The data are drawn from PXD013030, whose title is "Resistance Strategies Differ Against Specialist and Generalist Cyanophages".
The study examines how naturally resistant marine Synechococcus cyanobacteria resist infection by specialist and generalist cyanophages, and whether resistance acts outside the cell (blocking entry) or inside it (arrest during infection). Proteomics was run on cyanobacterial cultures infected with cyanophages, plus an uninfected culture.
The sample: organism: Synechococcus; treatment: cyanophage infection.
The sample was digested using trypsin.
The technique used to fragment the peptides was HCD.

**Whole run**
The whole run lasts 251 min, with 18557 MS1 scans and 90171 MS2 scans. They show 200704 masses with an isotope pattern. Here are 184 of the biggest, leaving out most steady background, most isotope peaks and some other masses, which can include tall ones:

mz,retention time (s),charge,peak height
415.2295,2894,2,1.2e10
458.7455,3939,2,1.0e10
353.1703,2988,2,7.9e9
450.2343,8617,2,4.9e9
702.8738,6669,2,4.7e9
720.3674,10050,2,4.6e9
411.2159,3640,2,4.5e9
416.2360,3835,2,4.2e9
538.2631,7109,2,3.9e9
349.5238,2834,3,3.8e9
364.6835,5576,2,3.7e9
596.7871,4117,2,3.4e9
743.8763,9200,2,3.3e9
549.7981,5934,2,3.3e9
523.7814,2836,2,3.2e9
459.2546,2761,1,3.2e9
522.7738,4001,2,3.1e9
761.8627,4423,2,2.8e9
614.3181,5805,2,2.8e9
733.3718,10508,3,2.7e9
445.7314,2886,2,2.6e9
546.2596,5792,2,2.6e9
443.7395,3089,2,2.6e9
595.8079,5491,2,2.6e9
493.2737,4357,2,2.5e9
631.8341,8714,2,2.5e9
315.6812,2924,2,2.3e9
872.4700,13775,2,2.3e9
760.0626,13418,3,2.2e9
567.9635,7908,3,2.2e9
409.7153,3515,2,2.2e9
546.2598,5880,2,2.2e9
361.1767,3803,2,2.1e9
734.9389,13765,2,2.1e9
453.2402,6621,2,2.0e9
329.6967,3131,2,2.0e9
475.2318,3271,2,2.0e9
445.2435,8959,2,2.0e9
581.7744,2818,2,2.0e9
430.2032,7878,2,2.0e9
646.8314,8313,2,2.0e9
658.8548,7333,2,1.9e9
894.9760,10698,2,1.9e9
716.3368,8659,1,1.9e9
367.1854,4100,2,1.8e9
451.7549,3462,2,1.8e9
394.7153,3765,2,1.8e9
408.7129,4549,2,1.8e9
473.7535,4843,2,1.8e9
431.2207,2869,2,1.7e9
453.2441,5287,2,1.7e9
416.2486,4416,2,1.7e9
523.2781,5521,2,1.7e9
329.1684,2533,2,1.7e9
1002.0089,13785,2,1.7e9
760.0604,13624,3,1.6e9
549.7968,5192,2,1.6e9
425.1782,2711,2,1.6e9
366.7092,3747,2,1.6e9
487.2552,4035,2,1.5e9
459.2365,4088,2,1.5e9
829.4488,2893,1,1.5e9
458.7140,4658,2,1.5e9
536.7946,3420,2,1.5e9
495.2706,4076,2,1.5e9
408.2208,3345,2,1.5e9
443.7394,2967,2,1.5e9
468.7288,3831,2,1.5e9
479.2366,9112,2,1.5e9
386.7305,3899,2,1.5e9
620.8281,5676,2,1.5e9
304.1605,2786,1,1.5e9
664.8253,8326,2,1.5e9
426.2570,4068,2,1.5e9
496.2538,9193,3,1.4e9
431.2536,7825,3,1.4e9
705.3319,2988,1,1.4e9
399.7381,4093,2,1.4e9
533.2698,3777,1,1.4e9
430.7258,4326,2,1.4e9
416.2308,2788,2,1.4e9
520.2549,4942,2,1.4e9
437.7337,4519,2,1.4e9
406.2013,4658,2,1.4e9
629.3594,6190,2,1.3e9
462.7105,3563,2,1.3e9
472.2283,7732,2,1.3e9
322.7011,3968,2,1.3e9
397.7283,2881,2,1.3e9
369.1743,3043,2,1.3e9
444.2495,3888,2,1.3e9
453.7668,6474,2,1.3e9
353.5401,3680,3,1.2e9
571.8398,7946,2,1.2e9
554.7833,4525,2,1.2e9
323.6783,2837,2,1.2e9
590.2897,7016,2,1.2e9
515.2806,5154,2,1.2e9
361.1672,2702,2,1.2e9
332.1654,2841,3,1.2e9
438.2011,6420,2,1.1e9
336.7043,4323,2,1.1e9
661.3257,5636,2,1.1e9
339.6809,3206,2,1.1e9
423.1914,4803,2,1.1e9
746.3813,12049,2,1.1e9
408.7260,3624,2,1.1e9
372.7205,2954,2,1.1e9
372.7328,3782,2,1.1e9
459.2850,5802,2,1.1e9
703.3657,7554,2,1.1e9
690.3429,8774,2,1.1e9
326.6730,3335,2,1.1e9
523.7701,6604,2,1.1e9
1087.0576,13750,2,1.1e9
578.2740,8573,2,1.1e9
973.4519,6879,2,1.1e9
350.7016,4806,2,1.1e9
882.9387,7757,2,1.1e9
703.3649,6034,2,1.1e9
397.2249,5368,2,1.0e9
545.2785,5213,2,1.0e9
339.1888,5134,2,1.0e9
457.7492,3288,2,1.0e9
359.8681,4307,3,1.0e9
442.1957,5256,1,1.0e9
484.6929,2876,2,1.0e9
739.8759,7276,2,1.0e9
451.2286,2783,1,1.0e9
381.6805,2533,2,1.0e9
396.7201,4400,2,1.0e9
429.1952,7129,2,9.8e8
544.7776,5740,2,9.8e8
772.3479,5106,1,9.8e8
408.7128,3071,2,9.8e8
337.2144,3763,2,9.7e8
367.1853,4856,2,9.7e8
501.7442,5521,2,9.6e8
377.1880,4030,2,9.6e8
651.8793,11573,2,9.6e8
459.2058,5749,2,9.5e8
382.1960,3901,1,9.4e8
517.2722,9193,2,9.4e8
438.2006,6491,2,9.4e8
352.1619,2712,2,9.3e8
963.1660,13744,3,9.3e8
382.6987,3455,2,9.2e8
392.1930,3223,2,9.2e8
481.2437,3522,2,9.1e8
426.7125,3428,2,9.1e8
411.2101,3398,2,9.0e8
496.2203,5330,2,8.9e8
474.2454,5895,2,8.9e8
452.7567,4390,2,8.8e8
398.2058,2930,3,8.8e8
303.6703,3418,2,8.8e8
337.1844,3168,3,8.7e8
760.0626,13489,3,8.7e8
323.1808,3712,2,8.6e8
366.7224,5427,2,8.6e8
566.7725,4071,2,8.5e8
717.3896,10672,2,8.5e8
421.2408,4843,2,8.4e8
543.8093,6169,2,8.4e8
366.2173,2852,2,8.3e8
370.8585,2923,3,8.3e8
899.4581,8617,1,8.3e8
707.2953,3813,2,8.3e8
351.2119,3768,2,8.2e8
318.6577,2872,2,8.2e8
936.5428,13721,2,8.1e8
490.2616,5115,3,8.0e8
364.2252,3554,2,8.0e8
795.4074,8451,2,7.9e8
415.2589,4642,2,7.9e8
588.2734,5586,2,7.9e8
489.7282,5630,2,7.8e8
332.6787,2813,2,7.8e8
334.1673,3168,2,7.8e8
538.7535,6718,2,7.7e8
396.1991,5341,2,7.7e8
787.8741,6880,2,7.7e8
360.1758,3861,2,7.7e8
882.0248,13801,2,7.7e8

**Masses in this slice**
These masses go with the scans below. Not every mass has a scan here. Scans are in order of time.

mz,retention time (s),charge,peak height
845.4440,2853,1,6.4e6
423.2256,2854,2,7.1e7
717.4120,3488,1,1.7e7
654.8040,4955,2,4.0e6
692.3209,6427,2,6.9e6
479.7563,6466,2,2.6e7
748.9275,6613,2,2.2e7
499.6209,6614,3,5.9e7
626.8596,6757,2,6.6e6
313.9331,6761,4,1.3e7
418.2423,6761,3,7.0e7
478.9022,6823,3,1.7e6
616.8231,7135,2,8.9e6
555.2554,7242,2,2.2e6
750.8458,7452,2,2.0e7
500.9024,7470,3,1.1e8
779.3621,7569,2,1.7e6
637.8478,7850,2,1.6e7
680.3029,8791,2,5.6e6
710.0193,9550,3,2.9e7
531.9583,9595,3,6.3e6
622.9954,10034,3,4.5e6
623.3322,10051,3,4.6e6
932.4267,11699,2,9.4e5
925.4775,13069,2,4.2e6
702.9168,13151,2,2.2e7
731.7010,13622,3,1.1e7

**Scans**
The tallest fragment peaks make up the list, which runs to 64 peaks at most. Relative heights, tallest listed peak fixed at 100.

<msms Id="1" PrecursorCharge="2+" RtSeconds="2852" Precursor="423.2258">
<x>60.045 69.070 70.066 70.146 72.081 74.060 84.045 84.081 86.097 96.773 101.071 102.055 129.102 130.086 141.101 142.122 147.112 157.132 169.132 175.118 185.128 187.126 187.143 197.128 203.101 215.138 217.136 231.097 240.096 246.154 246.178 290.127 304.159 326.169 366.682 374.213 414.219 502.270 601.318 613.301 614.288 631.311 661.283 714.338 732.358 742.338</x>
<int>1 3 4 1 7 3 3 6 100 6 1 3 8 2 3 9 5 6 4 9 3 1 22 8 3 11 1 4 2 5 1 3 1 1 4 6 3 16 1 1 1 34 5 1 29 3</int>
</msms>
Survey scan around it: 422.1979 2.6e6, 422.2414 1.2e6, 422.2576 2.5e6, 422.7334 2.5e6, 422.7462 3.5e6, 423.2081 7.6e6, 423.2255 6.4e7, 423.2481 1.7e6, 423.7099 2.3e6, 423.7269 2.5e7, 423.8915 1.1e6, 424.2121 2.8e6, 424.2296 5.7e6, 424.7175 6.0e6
Candidates, best first:
#1 ITEQQAR - high
Peak assignments:
74.06: immonium T
84.05: immonium E-H2O
86.10: immonium L/I
101.07: immonium Q
102.06: immonium E
175.12: y1
187.14: a2
197.13: b2-H2O
203.10: TE-CO internal
215.14: b2
231.10: TE internal
246.15: y2
326.17: b3-H2O
366.68: y6^2
374.21: y3
414.22: parent-H2O^2
502.27: y4
613.30: y5-H2O
614.29: y5-NH3
631.31: y5
732.36: y6

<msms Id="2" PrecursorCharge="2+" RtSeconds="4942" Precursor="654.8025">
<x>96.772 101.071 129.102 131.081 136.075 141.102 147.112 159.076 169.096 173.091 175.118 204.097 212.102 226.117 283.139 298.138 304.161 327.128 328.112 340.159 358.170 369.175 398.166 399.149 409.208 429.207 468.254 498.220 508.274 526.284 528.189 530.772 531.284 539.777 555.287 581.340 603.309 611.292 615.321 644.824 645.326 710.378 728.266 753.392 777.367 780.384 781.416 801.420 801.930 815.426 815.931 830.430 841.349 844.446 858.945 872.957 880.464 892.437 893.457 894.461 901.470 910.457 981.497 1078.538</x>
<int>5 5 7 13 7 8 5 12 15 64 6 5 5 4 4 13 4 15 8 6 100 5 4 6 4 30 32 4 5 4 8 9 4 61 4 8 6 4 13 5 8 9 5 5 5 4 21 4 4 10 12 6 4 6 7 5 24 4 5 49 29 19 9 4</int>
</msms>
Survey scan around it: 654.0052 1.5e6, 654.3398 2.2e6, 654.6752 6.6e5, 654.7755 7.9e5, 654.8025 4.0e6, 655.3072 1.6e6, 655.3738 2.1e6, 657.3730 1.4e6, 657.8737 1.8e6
Candidates, best first:
#1 DDPAEAEIPSHK - high
Peak assignments:
129.10: y1-H2O
147.11: y1
298.14: PAE internal
328.11: b3
369.18: PAEA internal
399.15: b4
468.25: y4
498.22: PAEAE internal
528.19: b5
530.77: y10-H2O^2
539.78: y10^2
581.34: y5
710.38: y6
728.27: b7
781.42: y7
841.35: b8
892.44: y8-H2O
910.46: y8
981.50: y9
1078.54: y10

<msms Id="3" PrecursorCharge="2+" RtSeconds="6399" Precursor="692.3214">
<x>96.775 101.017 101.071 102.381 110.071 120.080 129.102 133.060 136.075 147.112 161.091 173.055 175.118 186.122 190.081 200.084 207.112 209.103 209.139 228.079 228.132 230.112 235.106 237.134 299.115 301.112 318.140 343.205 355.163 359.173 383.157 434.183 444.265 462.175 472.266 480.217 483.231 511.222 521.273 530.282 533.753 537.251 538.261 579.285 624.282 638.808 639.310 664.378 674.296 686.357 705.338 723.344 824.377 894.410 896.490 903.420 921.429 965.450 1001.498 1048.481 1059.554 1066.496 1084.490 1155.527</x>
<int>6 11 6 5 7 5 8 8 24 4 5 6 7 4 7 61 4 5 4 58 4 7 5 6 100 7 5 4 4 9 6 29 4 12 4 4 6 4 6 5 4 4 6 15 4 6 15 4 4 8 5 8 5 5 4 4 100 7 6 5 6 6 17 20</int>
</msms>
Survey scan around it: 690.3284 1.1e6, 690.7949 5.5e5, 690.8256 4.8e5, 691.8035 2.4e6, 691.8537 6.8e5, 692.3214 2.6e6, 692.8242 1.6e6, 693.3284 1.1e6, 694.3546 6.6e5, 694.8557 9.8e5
Candidates, best first:
#1 HVNWSVGNATQGN - fairly high
Peak assignments:
101.07: immonium Q
110.07: immonium H
133.06: y1
173.06: y2-NH3
190.08: y2
209.14: a2
237.13: b2
301.11: y3-NH3
318.14: y3
483.23: b9^2
533.75: b10^2
537.25: b4
624.28: b5
705.34: b6-H2O
723.34: b6
894.41: b8
965.45: b9
1048.48: b10-H2O
1066.50: b10

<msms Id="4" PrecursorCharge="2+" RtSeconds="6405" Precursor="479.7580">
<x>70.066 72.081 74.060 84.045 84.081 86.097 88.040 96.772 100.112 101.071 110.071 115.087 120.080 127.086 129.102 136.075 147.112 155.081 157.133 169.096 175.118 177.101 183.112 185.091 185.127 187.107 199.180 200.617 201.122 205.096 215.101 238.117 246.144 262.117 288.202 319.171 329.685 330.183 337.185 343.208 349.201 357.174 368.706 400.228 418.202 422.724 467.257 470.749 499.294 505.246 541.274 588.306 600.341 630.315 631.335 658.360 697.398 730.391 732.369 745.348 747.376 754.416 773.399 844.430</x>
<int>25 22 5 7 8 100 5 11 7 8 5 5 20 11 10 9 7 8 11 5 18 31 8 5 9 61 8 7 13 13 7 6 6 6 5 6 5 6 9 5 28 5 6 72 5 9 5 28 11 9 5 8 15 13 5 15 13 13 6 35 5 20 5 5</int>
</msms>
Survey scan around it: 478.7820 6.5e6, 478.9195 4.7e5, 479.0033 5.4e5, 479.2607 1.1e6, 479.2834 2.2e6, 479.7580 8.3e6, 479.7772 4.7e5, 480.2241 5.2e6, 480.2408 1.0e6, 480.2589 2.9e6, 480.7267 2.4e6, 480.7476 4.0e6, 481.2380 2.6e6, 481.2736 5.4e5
Candidates, best first:
#1 GFGPTVPGAR - high
Peak assignments:
70.07: immonium P
72.08: immonium V
74.06: immonium T
120.08: immonium F
175.12: y1
177.10: a2
205.10: b2
262.12: b3
349.20: y7^2
368.71: y8-H2O^2
400.23: y4
470.75: parent-H2O^2
499.29: y5
541.27: b6-H2O
600.34: y6
697.40: y7
754.42: y8

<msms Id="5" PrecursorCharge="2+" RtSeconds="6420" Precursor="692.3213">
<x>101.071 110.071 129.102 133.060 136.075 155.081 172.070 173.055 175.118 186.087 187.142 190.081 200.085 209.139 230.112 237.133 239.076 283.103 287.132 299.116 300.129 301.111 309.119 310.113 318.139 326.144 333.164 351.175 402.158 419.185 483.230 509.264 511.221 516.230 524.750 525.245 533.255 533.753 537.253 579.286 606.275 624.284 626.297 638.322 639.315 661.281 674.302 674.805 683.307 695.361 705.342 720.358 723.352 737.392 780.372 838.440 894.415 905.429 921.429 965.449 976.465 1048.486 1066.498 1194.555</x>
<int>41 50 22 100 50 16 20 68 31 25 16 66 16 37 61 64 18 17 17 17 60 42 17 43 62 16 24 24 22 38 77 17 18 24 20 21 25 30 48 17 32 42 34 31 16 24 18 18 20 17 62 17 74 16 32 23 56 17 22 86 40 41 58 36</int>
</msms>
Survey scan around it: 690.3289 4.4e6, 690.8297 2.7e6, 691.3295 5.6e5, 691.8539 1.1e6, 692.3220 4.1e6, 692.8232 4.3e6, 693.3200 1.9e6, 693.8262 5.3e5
The same precursor as scan 3 and at about the same time. Recurring here: that scan's b8, b9, b9^2, b10, b10^2, y1, y2 and y3.
Candidates, best first:
#1 HVNWSVGNATQGN - high
Peak assignments:
101.07: immonium Q
110.07: immonium H
133.06: y1
172.07: y2-H2O
173.06: y2-NH3
186.09: NA internal
190.08: y2
209.14: a2
230.11: TQ internal
237.13: b2
287.13: NAT internal
300.13: y3-H2O
301.11: y3-NH3
318.14: y3
333.16: b3-H2O
351.18: b3
402.16: y4-NH3
419.19: y4
483.23: b9^2
524.75: b10-H2O^2
525.25: b10-NH3^2
533.75: b10^2
537.25: b4
606.28: b5-H2O
624.28: b5
626.30: b12^2
661.28: y7
683.31: parent-H2O^2
695.36: a6
705.34: b6-H2O
723.35: b6
780.37: b7
894.42: b8
965.45: b9
1048.49: b10-H2O
1066.50: b10
1194.56: b11

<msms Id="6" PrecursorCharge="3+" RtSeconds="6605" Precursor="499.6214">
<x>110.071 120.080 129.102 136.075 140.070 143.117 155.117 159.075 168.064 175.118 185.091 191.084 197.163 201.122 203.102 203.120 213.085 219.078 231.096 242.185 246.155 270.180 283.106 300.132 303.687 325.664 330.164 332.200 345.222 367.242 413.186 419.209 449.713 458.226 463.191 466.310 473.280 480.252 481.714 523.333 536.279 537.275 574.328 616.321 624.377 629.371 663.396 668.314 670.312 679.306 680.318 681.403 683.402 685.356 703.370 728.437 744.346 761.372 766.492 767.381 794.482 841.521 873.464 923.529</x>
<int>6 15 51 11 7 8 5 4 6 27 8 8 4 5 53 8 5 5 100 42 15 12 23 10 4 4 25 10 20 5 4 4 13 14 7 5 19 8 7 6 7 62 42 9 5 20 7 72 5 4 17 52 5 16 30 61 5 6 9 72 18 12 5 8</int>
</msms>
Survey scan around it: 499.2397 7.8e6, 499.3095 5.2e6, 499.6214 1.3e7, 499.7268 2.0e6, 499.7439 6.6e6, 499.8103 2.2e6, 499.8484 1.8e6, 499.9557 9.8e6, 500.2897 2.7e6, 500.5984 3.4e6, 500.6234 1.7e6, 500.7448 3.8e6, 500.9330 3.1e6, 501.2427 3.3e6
Candidates, best first:
#1 RPLVGTGLETQVAR - high
Peak assignments:
175.12: y1
246.16: y2
270.18: LVG internal
303.69: b6-H2O^2
332.20: b7-H2O^2
345.22: y3
367.24: b3
466.31: b4
473.28: y4
523.33: b5
574.33: y5
624.38: b6
663.40: b7-H2O
681.40: b7
685.36: y6-H2O
703.37: y6
766.49: a8
794.48: b8
873.46: y8
923.53: b9

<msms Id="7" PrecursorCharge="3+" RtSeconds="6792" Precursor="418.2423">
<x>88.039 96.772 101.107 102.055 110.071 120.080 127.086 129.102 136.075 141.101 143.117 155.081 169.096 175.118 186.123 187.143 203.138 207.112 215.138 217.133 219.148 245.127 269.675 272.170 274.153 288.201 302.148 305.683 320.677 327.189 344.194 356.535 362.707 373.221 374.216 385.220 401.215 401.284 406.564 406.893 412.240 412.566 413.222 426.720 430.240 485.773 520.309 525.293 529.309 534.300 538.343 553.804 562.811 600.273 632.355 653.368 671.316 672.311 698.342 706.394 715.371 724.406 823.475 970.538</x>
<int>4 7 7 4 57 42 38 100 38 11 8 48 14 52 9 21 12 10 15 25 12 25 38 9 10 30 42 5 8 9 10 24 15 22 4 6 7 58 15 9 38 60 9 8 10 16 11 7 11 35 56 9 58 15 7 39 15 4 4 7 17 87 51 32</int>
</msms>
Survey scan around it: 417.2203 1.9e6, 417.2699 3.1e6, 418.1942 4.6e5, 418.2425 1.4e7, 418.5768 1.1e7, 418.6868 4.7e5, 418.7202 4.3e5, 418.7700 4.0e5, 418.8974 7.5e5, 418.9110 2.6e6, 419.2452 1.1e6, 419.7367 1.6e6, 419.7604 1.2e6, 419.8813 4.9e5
Candidates, best first:
#1 KGPFVADHLLR - high
Peak assignments:
88.04: immonium D
101.11: a1
110.07: immonium H
120.08: immonium F
127.09: GP-CO internal
155.08: GP internal
169.10: b2-NH3
175.12: y1
186.12: b2
207.11: b4-NH3^2
217.13: PF-CO internal
245.13: PF internal
269.68: y4^2
288.20: y2
302.15: GPF internal
327.19: y5^2
344.19: PFV internal
356.54: y9^3
362.71: y6^2
401.22: GPFV internal
401.28: y3
412.24: y7^2
412.57: parent-NH3^3
426.72: b8^2
430.24: b4
485.77: y8^2
525.29: y9-H2O^2
529.31: b5
534.30: y9^2
538.34: y4
553.80: y10-H2O^2
562.81: y10^2
653.37: y5
698.34: b7-NH3
706.39: y6-H2O
715.37: b7
724.41: y6
823.48: y7
970.54: y8

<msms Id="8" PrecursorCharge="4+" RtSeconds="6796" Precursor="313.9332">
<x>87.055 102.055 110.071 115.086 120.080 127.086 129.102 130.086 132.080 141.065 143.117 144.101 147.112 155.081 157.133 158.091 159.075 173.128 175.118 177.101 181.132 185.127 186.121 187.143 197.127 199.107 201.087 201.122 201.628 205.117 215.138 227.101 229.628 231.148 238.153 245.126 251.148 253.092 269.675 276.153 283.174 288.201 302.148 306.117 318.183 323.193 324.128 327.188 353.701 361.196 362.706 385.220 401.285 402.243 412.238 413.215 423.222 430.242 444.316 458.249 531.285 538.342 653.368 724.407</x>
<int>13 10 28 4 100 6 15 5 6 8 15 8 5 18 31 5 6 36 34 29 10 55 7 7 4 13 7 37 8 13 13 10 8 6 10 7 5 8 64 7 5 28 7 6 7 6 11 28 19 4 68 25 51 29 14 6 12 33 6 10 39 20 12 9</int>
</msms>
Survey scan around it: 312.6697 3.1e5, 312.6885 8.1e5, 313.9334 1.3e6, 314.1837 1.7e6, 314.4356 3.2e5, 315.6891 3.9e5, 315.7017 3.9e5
The same neutral mass as scan 7, at another charge and at about the same time. Shared peaks include scan 7's y3, y4, y4^2, y5, y5^2, y6, y6^2 and y7^2.
Candidates, best first:
#1 KGPFVADHLLR - high
Peak assignments:
110.07: immonium H
120.08: immonium F
127.09: GP-CO internal
155.08: GP internal
158.09: y1-NH3
175.12: y1
186.12: b2
245.13: PF internal
251.15: HL internal
253.09: DH internal
269.68: y4^2
283.17: b3
288.20: y2
302.15: GPF internal
318.18: y5-H2O^2
324.13: ADH internal
327.19: y5^2
353.70: y6-H2O^2
362.71: y6^2
401.29: y3
412.24: y7^2
413.22: b4-NH3
430.24: b4
531.29: b10-NH3^2
538.34: y4
653.37: y5
724.41: y6

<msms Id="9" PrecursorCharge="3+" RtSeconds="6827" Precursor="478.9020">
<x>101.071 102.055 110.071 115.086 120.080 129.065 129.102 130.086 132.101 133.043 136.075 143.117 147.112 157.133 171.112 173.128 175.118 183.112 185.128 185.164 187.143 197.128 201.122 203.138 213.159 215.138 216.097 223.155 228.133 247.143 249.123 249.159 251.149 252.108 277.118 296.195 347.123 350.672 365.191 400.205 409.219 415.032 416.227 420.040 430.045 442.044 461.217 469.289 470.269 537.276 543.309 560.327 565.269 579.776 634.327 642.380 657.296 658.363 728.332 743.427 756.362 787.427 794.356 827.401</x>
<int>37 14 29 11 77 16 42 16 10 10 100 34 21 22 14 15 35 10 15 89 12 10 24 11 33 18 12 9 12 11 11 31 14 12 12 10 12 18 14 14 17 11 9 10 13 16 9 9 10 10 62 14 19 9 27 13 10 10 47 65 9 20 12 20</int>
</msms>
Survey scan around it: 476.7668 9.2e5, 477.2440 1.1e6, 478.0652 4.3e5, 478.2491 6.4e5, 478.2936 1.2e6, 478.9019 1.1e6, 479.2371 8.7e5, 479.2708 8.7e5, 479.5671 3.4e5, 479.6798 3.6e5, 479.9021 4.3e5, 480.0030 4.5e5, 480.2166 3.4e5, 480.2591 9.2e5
Candidates, best first:
#1 YINHIC[+57.0215]PQFSR - fairly high
Peak assignments:
101.07: immonium Q
110.07: immonium H
120.08: immonium F
133.04: immonium C(cam)
136.08: immonium Y
175.12: y1
249.16: a2
365.19: INH internal
409.22: y3
537.28: y4
579.78: y9^2
634.33: y5
794.36: y6

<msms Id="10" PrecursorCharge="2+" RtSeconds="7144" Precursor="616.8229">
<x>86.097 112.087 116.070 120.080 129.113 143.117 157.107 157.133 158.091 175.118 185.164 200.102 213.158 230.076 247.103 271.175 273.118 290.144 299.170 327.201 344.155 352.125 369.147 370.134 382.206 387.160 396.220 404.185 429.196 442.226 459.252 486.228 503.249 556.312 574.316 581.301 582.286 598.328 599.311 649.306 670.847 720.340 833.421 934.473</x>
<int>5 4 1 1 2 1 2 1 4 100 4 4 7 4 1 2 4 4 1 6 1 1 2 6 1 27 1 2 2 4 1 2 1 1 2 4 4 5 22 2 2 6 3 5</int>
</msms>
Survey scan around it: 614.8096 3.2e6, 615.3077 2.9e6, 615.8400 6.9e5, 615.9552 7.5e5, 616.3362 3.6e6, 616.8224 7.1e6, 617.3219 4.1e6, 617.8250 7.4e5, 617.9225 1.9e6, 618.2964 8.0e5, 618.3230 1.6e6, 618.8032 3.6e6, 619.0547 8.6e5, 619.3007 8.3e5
Candidates, best first:
#1 AGAVTIATNMAGR - high
Peak assignments:
86.10: immonium L/I
112.09: immonium R-NH3
129.11: immonium R
157.11: y1-H2O
158.09: y1-NH3
175.12: y1
200.10: b3
271.18: a4
299.17: b4
382.21: b5-H2O
581.30: y12^2
649.31: y6
720.34: y7
833.42: y8
934.47: y9

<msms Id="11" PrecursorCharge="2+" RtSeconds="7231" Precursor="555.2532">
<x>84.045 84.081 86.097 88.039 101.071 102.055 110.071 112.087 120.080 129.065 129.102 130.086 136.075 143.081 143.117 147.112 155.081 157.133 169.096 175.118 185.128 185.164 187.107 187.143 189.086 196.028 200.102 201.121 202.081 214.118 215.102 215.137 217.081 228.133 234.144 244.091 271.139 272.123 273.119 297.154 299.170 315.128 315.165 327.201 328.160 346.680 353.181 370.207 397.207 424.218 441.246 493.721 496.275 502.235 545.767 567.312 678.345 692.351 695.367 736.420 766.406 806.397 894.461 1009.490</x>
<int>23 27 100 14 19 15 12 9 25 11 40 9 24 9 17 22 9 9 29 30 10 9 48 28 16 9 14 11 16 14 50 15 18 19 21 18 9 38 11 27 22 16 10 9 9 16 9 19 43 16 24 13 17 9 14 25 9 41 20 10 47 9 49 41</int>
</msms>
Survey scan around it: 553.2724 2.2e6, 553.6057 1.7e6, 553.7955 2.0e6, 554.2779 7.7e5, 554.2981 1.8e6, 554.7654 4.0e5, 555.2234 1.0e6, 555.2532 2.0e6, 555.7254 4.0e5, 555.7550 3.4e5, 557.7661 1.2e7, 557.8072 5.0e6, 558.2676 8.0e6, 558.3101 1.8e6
Candidates, best first:
#1 DTSNPFIC[+57.0215]R - low
Peak assignments:
86.10: immonium L/I
88.04: a1
112.09: immonium R-NH3
120.08: immonium F
175.12: y1
189.09: a2
217.08: b2
346.68: y5^2
692.35: y5
806.40: y6

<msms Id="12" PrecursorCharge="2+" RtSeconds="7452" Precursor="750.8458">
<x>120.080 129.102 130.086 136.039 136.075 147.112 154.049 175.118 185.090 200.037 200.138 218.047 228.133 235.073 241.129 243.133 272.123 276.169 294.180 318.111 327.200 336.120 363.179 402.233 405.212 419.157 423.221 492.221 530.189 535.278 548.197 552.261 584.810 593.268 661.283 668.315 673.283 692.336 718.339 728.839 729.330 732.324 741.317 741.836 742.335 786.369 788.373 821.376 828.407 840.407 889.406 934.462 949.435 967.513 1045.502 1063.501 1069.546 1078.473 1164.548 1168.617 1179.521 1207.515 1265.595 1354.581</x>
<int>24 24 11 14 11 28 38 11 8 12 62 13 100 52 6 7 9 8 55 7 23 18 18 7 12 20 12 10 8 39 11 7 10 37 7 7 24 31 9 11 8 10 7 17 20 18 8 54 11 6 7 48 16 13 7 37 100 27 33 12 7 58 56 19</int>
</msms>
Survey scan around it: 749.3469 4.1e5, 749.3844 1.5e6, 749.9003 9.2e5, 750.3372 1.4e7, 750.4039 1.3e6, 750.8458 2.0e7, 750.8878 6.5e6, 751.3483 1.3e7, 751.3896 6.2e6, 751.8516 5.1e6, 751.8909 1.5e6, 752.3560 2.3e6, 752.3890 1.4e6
Candidates, best first:
#1 TREGNDLYEEFK - fairly high
Peak assignments:
120.08: immonium F
129.10: y1-H2O
130.09: y1-NH3
136.08: immonium Y
147.11: y1
241.13: b2-NH3
276.17: y2-H2O
294.18: y2
405.21: y3-H2O
423.22: y3
552.26: y4
673.28: b6
741.84: parent-H2O^2
742.34: parent-NH3^2
786.37: b7
828.41: y6
949.44: b8
1078.47: b9
1179.52: a10
1207.52: b10
1354.58: b11
Further peaks fit a co-eluting peptide: SM[+15.9949]TTELEVTEGMR, charge 2, m/z 750.34; its peaks: y1 175.12, b2 235.07, b3 336.12, y3 363.18, y4 492.22, y5 593.27, y6 692.34, y7 821.38, y8 934.46, y9 1063.50, y10 1164.55, y11 1265.60

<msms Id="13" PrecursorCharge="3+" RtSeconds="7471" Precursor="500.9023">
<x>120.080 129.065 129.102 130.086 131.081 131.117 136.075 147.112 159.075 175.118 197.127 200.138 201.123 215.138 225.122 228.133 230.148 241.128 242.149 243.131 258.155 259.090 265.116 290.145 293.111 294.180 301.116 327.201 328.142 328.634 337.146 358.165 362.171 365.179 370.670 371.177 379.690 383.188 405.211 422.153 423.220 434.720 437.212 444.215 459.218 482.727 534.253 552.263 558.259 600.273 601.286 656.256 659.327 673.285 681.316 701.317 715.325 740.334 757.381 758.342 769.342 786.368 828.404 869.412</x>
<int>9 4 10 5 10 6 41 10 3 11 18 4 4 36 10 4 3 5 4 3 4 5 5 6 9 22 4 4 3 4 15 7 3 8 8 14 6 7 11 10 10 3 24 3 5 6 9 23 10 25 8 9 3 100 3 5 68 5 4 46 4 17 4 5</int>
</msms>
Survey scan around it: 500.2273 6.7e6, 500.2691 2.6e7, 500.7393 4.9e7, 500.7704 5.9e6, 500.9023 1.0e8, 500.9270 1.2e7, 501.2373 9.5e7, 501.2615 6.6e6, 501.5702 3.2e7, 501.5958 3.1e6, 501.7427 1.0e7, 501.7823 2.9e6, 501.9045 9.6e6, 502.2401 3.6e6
The same neutral mass as scan 12, at another charge and at about the same time. Shared peaks include that scan's b6, b7, y1, y2, y3, y4 and y6.
Candidates, best first:
#1 TREGNDLYEEFK - high
Peak assignments:
120.08: immonium F
129.10: y1-H2O
130.09: y1-NH3
136.08: immonium Y
147.11: y1
241.13: b2-NH3
258.16: b2
259.09: EE internal
265.12: YE-CO internal
293.11: YE internal
294.18: y2
328.14: b6-H2O^2
328.63: b6-NH3^2
337.15: b6^2
358.17: y5^2
405.21: y3-H2O
422.15: YEE internal
423.22: y3
444.22: b4
534.25: y4-H2O
552.26: y4
558.26: b5
656.26: b6-NH3
673.29: b6
715.33: y5
769.34: b7-NH3
786.37: b7
828.40: y6

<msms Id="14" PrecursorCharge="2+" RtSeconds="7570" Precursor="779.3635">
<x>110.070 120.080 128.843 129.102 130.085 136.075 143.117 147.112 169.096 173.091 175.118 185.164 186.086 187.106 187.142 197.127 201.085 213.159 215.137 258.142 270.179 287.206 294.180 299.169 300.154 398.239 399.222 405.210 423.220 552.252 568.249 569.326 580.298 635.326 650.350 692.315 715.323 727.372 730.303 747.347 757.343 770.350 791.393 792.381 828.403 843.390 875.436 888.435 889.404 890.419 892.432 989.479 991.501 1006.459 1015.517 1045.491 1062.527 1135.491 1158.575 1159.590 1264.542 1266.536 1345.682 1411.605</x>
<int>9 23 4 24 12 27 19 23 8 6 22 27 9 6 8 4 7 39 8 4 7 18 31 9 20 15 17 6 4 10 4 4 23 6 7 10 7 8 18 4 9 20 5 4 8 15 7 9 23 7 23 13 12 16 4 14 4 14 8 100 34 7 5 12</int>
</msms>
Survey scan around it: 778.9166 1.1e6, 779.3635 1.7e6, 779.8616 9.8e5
Candidates, best first:
#1 [+57.0215]-TREGNDLYEEFK - low
#2 TRE[+57.0215]GNDLYEEFK - very low
Peak assignments for the leading candidate:
120.08: immonium F
129.10: y1-H2O
130.09: y1-NH3
136.08: immonium Y
147.11: y1
294.18: y2
405.21: y3-H2O
423.22: y3
552.25: y4
568.25: b9^2
715.32: y5
730.30: b6
770.35: parent-H2O^2
828.40: y6
843.39: b7
1006.46: b8
1135.49: b9
1264.54: b10
1411.61: b11

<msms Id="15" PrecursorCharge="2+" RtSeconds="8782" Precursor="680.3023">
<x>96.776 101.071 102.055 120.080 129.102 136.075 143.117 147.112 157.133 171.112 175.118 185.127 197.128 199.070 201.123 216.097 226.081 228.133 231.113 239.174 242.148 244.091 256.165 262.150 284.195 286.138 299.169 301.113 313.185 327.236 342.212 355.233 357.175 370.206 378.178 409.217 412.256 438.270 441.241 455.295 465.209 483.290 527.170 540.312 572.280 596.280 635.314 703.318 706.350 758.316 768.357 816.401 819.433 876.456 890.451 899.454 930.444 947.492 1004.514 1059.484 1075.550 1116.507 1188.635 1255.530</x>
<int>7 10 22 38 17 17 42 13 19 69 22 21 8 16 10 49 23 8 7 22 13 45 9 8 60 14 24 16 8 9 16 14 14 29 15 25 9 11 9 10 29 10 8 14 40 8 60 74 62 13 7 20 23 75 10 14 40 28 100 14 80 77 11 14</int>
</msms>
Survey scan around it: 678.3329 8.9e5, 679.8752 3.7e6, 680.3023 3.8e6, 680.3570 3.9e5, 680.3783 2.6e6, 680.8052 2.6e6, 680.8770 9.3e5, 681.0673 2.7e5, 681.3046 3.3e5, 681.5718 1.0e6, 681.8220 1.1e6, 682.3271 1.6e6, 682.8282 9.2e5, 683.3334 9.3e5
Candidates, best first:
#1 NEGENIM[+15.9949]YFAR - low
#2 NEGENLM[+15.9949]YFAR - low
Peak assignments for the leading candidate:
102.06: immonium E
120.08: immonium F
136.08: immonium Y
175.12: y1
216.10: a2
226.08: b2-H2O
244.09: b2
301.11: b3
357.18: ENI internal
527.17: b5-NH3
703.32: y5
816.40: y6
930.44: y7
1059.48: y8
1116.51: y9

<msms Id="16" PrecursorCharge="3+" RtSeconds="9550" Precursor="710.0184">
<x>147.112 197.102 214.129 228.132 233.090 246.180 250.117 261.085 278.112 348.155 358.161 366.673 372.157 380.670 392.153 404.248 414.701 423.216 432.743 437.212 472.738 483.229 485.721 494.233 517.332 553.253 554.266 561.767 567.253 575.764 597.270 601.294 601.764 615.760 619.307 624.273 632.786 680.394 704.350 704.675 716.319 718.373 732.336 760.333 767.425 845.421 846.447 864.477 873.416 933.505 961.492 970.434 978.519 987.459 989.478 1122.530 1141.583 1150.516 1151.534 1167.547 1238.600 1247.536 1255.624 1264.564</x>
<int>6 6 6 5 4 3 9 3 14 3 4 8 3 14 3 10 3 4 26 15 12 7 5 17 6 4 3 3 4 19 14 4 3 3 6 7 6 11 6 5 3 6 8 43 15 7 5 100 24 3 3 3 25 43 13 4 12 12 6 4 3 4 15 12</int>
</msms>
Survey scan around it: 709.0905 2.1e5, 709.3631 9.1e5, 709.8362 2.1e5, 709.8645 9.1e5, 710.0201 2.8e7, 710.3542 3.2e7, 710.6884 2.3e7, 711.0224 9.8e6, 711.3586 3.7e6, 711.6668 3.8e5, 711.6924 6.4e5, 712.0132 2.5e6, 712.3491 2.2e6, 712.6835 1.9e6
Candidates, best first: not identified

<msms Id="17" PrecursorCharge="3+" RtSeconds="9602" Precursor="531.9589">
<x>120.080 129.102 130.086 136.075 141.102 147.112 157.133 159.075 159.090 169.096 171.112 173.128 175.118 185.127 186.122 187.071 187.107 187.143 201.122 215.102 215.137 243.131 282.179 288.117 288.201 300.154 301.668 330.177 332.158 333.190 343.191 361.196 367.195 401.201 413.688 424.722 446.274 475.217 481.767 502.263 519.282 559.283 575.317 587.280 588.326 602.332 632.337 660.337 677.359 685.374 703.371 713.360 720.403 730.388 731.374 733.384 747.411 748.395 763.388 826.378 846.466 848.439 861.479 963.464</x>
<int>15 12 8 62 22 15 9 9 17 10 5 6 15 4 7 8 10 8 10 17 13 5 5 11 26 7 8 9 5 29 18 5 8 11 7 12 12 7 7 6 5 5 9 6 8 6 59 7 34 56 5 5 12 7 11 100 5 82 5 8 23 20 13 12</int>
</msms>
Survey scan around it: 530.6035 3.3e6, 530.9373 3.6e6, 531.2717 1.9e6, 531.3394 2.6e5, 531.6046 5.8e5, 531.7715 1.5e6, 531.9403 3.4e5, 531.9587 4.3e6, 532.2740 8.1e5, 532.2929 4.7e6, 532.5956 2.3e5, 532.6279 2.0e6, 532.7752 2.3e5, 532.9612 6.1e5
Candidates, best first:
#1 [+57.0215]-KLGYTAAVTGELWK - medium
#2 K[+57.0215]LGYTAAVTGELWK - very low
Peak assignments for the leading candidate:
129.10: y1-H2O
130.09: y1-NH3
136.08: immonium Y
141.10: b2-H2O^2
147.11: y1
159.08: TG internal
159.09: immonium W
171.11: LG internal
173.13: VT-CO internal
186.12: b1
187.07: GE internal
201.12: VT internal
215.14: EL-CO internal
243.13: EL internal
282.18: b2-NH3
288.12: TGE internal
300.15: GEL internal
301.67: b5-H2O^2
333.19: y2
367.20: y6^2
401.20: TGEL internal
446.27: y3
481.77: b9^2
502.26: b4-NH3
575.32: y4
602.33: b5-H2O
632.34: y5
733.38: y6
861.48: b8

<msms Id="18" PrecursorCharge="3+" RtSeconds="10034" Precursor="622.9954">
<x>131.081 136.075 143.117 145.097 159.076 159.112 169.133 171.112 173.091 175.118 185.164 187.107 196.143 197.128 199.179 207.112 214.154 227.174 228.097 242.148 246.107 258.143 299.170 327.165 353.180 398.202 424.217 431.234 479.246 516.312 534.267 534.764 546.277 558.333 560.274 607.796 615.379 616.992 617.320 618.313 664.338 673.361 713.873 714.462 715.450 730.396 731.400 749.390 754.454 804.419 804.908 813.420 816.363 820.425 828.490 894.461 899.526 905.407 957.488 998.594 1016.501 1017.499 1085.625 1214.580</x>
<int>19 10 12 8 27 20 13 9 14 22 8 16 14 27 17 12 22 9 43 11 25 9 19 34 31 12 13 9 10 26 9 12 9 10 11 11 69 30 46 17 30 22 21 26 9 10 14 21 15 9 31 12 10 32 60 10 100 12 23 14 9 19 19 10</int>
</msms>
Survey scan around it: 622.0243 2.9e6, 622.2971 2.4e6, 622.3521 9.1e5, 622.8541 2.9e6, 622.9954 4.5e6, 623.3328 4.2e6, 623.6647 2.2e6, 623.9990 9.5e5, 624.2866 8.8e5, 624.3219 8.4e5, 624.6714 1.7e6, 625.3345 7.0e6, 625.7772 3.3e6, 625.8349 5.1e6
Candidates, best first:
#1 QLQAVIEQHFLEQGAR - high
Peak assignments:
175.12: y1
214.15: a2
242.15: b2
299.17: QAV internal
353.18: b3-NH3
424.22: b4-NH3
431.23: y4
479.25: y8^2
534.27: y9-H2O^2
534.76: y9-NH3^2
560.27: y5
607.80: y10^2
616.99: parent-H2O^3
617.32: parent-NH3^3
664.34: y11^2
673.36: y6
713.87: y12^2
749.39: y13^2
804.42: y14-H2O^2
804.91: y14-NH3^2
813.42: y14^2
820.43: y7
957.49: y8
1214.58: y10

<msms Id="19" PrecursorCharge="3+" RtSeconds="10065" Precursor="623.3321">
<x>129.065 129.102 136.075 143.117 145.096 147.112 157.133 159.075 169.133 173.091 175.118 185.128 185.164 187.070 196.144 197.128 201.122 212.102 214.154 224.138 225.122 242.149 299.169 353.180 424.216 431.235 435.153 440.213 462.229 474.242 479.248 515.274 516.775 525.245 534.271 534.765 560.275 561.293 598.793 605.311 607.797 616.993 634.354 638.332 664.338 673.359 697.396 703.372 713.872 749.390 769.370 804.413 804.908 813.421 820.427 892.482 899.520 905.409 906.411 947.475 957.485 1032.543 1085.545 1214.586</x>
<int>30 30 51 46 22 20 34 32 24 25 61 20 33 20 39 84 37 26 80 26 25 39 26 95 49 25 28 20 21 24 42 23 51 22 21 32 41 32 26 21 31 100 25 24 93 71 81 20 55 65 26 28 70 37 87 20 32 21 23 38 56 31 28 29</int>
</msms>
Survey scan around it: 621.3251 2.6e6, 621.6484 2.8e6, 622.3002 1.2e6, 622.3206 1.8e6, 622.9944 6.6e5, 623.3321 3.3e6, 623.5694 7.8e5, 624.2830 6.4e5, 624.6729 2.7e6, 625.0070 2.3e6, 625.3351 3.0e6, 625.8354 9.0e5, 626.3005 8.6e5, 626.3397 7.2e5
Candidates, best first:
#1 QLQAVIEQHFLEQGAR at M+1 - high
Peak assignments:
129.07: GA internal
175.12: y1
214.15: a2
224.14: b2-H2O
225.12: b2-NH3
242.15: b2
299.17: QAV internal
353.18: b3-NH3
424.22: b4-NH3
431.24: y4
479.25: y8^2
515.27: b9-H2O^2
534.27: y9-H2O^2
534.77: y9-NH3^2
560.28: y5
598.79: y10-H2O^2
607.80: y10^2
616.99: parent-H2O^3
664.34: y11^2
673.36: y6
713.87: y12^2
749.39: y13^2
804.41: y14-H2O^2
804.91: y14-NH3^2
813.42: y14^2
820.43: y7
892.48: b8-H2O
957.49: y8
1085.55: y9
1214.59: y10

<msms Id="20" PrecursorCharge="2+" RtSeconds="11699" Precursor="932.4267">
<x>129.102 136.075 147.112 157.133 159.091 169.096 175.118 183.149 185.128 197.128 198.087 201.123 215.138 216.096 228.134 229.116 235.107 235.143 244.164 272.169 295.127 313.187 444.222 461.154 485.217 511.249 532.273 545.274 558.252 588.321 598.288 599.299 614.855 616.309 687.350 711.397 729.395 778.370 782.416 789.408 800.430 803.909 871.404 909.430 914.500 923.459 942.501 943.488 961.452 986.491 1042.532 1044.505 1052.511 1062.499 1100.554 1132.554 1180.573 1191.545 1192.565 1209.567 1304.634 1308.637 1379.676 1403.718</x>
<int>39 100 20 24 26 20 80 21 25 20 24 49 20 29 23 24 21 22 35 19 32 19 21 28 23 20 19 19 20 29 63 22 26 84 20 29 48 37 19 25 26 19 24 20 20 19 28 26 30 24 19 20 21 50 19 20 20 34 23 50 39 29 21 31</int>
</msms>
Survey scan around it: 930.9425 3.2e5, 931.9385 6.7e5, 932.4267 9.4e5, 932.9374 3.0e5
Candidates, best first: no reliable match

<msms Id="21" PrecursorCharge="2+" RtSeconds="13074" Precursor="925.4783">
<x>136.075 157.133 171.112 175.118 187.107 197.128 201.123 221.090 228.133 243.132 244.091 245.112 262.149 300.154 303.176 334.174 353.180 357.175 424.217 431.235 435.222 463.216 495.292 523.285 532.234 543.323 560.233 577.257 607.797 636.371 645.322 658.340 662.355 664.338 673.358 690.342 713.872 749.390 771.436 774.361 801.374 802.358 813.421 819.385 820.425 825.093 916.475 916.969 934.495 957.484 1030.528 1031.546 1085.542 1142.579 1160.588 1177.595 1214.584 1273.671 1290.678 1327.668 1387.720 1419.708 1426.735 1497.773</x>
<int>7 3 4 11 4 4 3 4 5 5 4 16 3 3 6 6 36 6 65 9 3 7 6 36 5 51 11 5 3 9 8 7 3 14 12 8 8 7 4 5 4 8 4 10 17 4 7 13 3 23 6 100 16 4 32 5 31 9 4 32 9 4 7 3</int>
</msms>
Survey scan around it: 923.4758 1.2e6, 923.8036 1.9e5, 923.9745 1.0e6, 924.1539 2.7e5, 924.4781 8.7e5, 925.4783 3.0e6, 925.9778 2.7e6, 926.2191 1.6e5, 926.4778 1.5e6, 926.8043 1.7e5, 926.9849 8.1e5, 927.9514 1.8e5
Compared with scan 18, this peptide measures about 17.02 Da lighter. The peaks in common include scan 18's y7, y8, y10, y10^2, y11^2, y12^2, y13^2 and y14^2.
Candidates, best first:
#1 [-17.0265]-QLQAVIEQHFLEQGAR - high
Peak assignments:
171.11: AV internal
175.12: y1
197.13: a2
243.13: IE internal
303.18: y3
353.18: b3
424.22: b4
431.24: y4
495.29: a5
523.29: b5
607.80: y10^2
636.37: b6
664.34: y11^2
673.36: y6
713.87: y12^2
749.39: y13^2
813.42: y14^2
820.43: y7
916.48: parent-H2O^2
916.97: parent-NH3^2
957.48: y8
1030.53: b9
1085.54: y9
1177.60: b10
1214.58: y10
1290.68: b11
1327.67: y11
1419.71: b12
1426.74: y12
1497.77: y13

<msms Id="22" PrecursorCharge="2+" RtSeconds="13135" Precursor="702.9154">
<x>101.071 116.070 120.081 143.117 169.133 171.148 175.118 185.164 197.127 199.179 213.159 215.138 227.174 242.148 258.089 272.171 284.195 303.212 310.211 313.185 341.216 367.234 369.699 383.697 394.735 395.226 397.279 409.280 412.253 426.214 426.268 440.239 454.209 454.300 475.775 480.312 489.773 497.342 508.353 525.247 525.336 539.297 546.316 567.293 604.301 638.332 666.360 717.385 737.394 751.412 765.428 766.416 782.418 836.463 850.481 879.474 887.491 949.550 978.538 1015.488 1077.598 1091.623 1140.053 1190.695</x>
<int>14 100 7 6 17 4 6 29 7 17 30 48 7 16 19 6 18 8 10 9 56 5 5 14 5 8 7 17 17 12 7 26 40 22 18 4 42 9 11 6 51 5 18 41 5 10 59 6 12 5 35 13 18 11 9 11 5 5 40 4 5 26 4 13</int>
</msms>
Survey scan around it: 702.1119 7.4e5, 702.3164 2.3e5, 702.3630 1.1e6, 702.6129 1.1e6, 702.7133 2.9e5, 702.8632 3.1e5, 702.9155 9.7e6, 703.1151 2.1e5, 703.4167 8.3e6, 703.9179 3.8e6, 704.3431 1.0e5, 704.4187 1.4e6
Candidates, best first:
#1 VIQLAPC[+57.0215]PVLVVP - low
#2 VLQLAPC[+57.0215]PVLVVP - low
Peak assignments for the leading candidate:
101.07: immonium Q
116.07: y1
185.16: a2
197.13: y2-H2O
213.16: b2
215.14: y2
310.21: PVL internal
313.19: QLA internal
341.22: b3
409.28: y4-H2O
426.27: IQLA internal
454.21: PC[+57.0215]PV internal
454.30: b4
497.34: a5
525.34: b5
567.29: PC[+57.0215]PVL internal
666.36: PC[+57.0215]PVLV internal
782.42: b7
879.47: b8
978.54: b9
1091.62: b10
1190.70: b11

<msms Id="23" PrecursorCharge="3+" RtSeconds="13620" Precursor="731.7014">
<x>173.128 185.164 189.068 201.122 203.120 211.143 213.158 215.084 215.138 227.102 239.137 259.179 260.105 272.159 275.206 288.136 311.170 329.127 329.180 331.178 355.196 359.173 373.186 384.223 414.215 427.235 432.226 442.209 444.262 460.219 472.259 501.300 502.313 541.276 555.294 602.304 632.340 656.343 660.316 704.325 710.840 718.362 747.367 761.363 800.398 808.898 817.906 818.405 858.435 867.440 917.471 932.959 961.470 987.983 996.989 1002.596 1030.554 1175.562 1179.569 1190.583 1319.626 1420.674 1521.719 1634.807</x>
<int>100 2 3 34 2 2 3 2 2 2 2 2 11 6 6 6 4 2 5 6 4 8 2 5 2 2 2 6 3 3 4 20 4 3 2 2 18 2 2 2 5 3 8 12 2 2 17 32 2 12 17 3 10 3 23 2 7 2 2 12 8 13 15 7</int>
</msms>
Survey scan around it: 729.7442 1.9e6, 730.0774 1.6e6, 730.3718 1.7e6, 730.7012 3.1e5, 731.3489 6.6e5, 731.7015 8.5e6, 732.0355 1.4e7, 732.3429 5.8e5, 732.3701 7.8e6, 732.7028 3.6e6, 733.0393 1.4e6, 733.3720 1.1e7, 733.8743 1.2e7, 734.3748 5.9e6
Candidates, best first:
#1 SIAGMVLTTEC[+57.0215]IVADMPEKK - high
Peak assignments:
173.13: a2
185.16: VL-CO internal
189.07: GM internal
201.12: b2
213.16: VL internal
215.14: LT internal
227.10: PE internal
260.11: AGM internal
272.16: b3
275.21: y2
288.14: GMV internal
311.17: b4-H2O
329.18: b4
355.20: PEK internal
359.17: AGMV internal
373.19: C[+57.0215]IV internal
432.23: a5
442.21: b5-H2O
460.22: b5
501.30: y4
541.28: b6-H2O
632.34: y5
660.32: y11^2
710.84: y12^2
747.37: y6
761.36: y13^2
800.40: y7-H2O
808.90: y14-H2O^2
817.91: y14^2
818.41: y7
858.44: y15-H2O^2
867.44: y15^2
917.47: y8
932.96: y16^2
961.47: y17^2
987.98: y18-H2O^2
996.99: y18^2
1030.55: y9
1190.58: y10
1319.63: y11
1420.67: y12
1521.72: y13
1634.81: y14

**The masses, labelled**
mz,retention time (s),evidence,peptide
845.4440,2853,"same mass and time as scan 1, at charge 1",ITEQQAR
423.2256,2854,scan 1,ITEQQAR
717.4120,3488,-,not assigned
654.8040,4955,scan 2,DDPAEAEIPSHK
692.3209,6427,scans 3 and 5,HVNWSVGNATQGN
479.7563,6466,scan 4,GFGPTVPGAR
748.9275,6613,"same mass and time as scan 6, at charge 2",RPLVGTGLETQVAR
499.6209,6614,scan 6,RPLVGTGLETQVAR
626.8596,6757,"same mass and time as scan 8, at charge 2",KGPFVADHLLR
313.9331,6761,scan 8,KGPFVADHLLR
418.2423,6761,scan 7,KGPFVADHLLR
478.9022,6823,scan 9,YINHIC[+57.0215]PQFSR
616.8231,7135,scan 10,AGAVTIATNMAGR
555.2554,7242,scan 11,DTSNPFIC[+57.0215]R (uncertain)
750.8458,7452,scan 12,TREGNDLYEEFK
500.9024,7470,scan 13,TREGNDLYEEFK
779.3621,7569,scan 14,[+57.0215]-TREGNDLYEEFK (only a guess)
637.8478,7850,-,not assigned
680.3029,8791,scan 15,NEGENIM[+15.9949]YFAR (I or L uncertain)
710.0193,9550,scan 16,not assigned
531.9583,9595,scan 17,[+57.0215]-KLGYTAAVTGELWK (site uncertain)
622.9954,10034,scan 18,QLQAVIEQHFLEQGAR
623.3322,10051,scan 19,QLQAVIEQHFLEQGAR at M+1
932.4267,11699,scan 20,not assigned
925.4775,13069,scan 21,[-17.0265]-QLQAVIEQHFLEQGAR
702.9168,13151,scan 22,VIQLAPC[+57.0215]PVLVVP (I or L uncertain)
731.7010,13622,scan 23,SIAGMVLTTEC[+57.0215]IVADMPEKK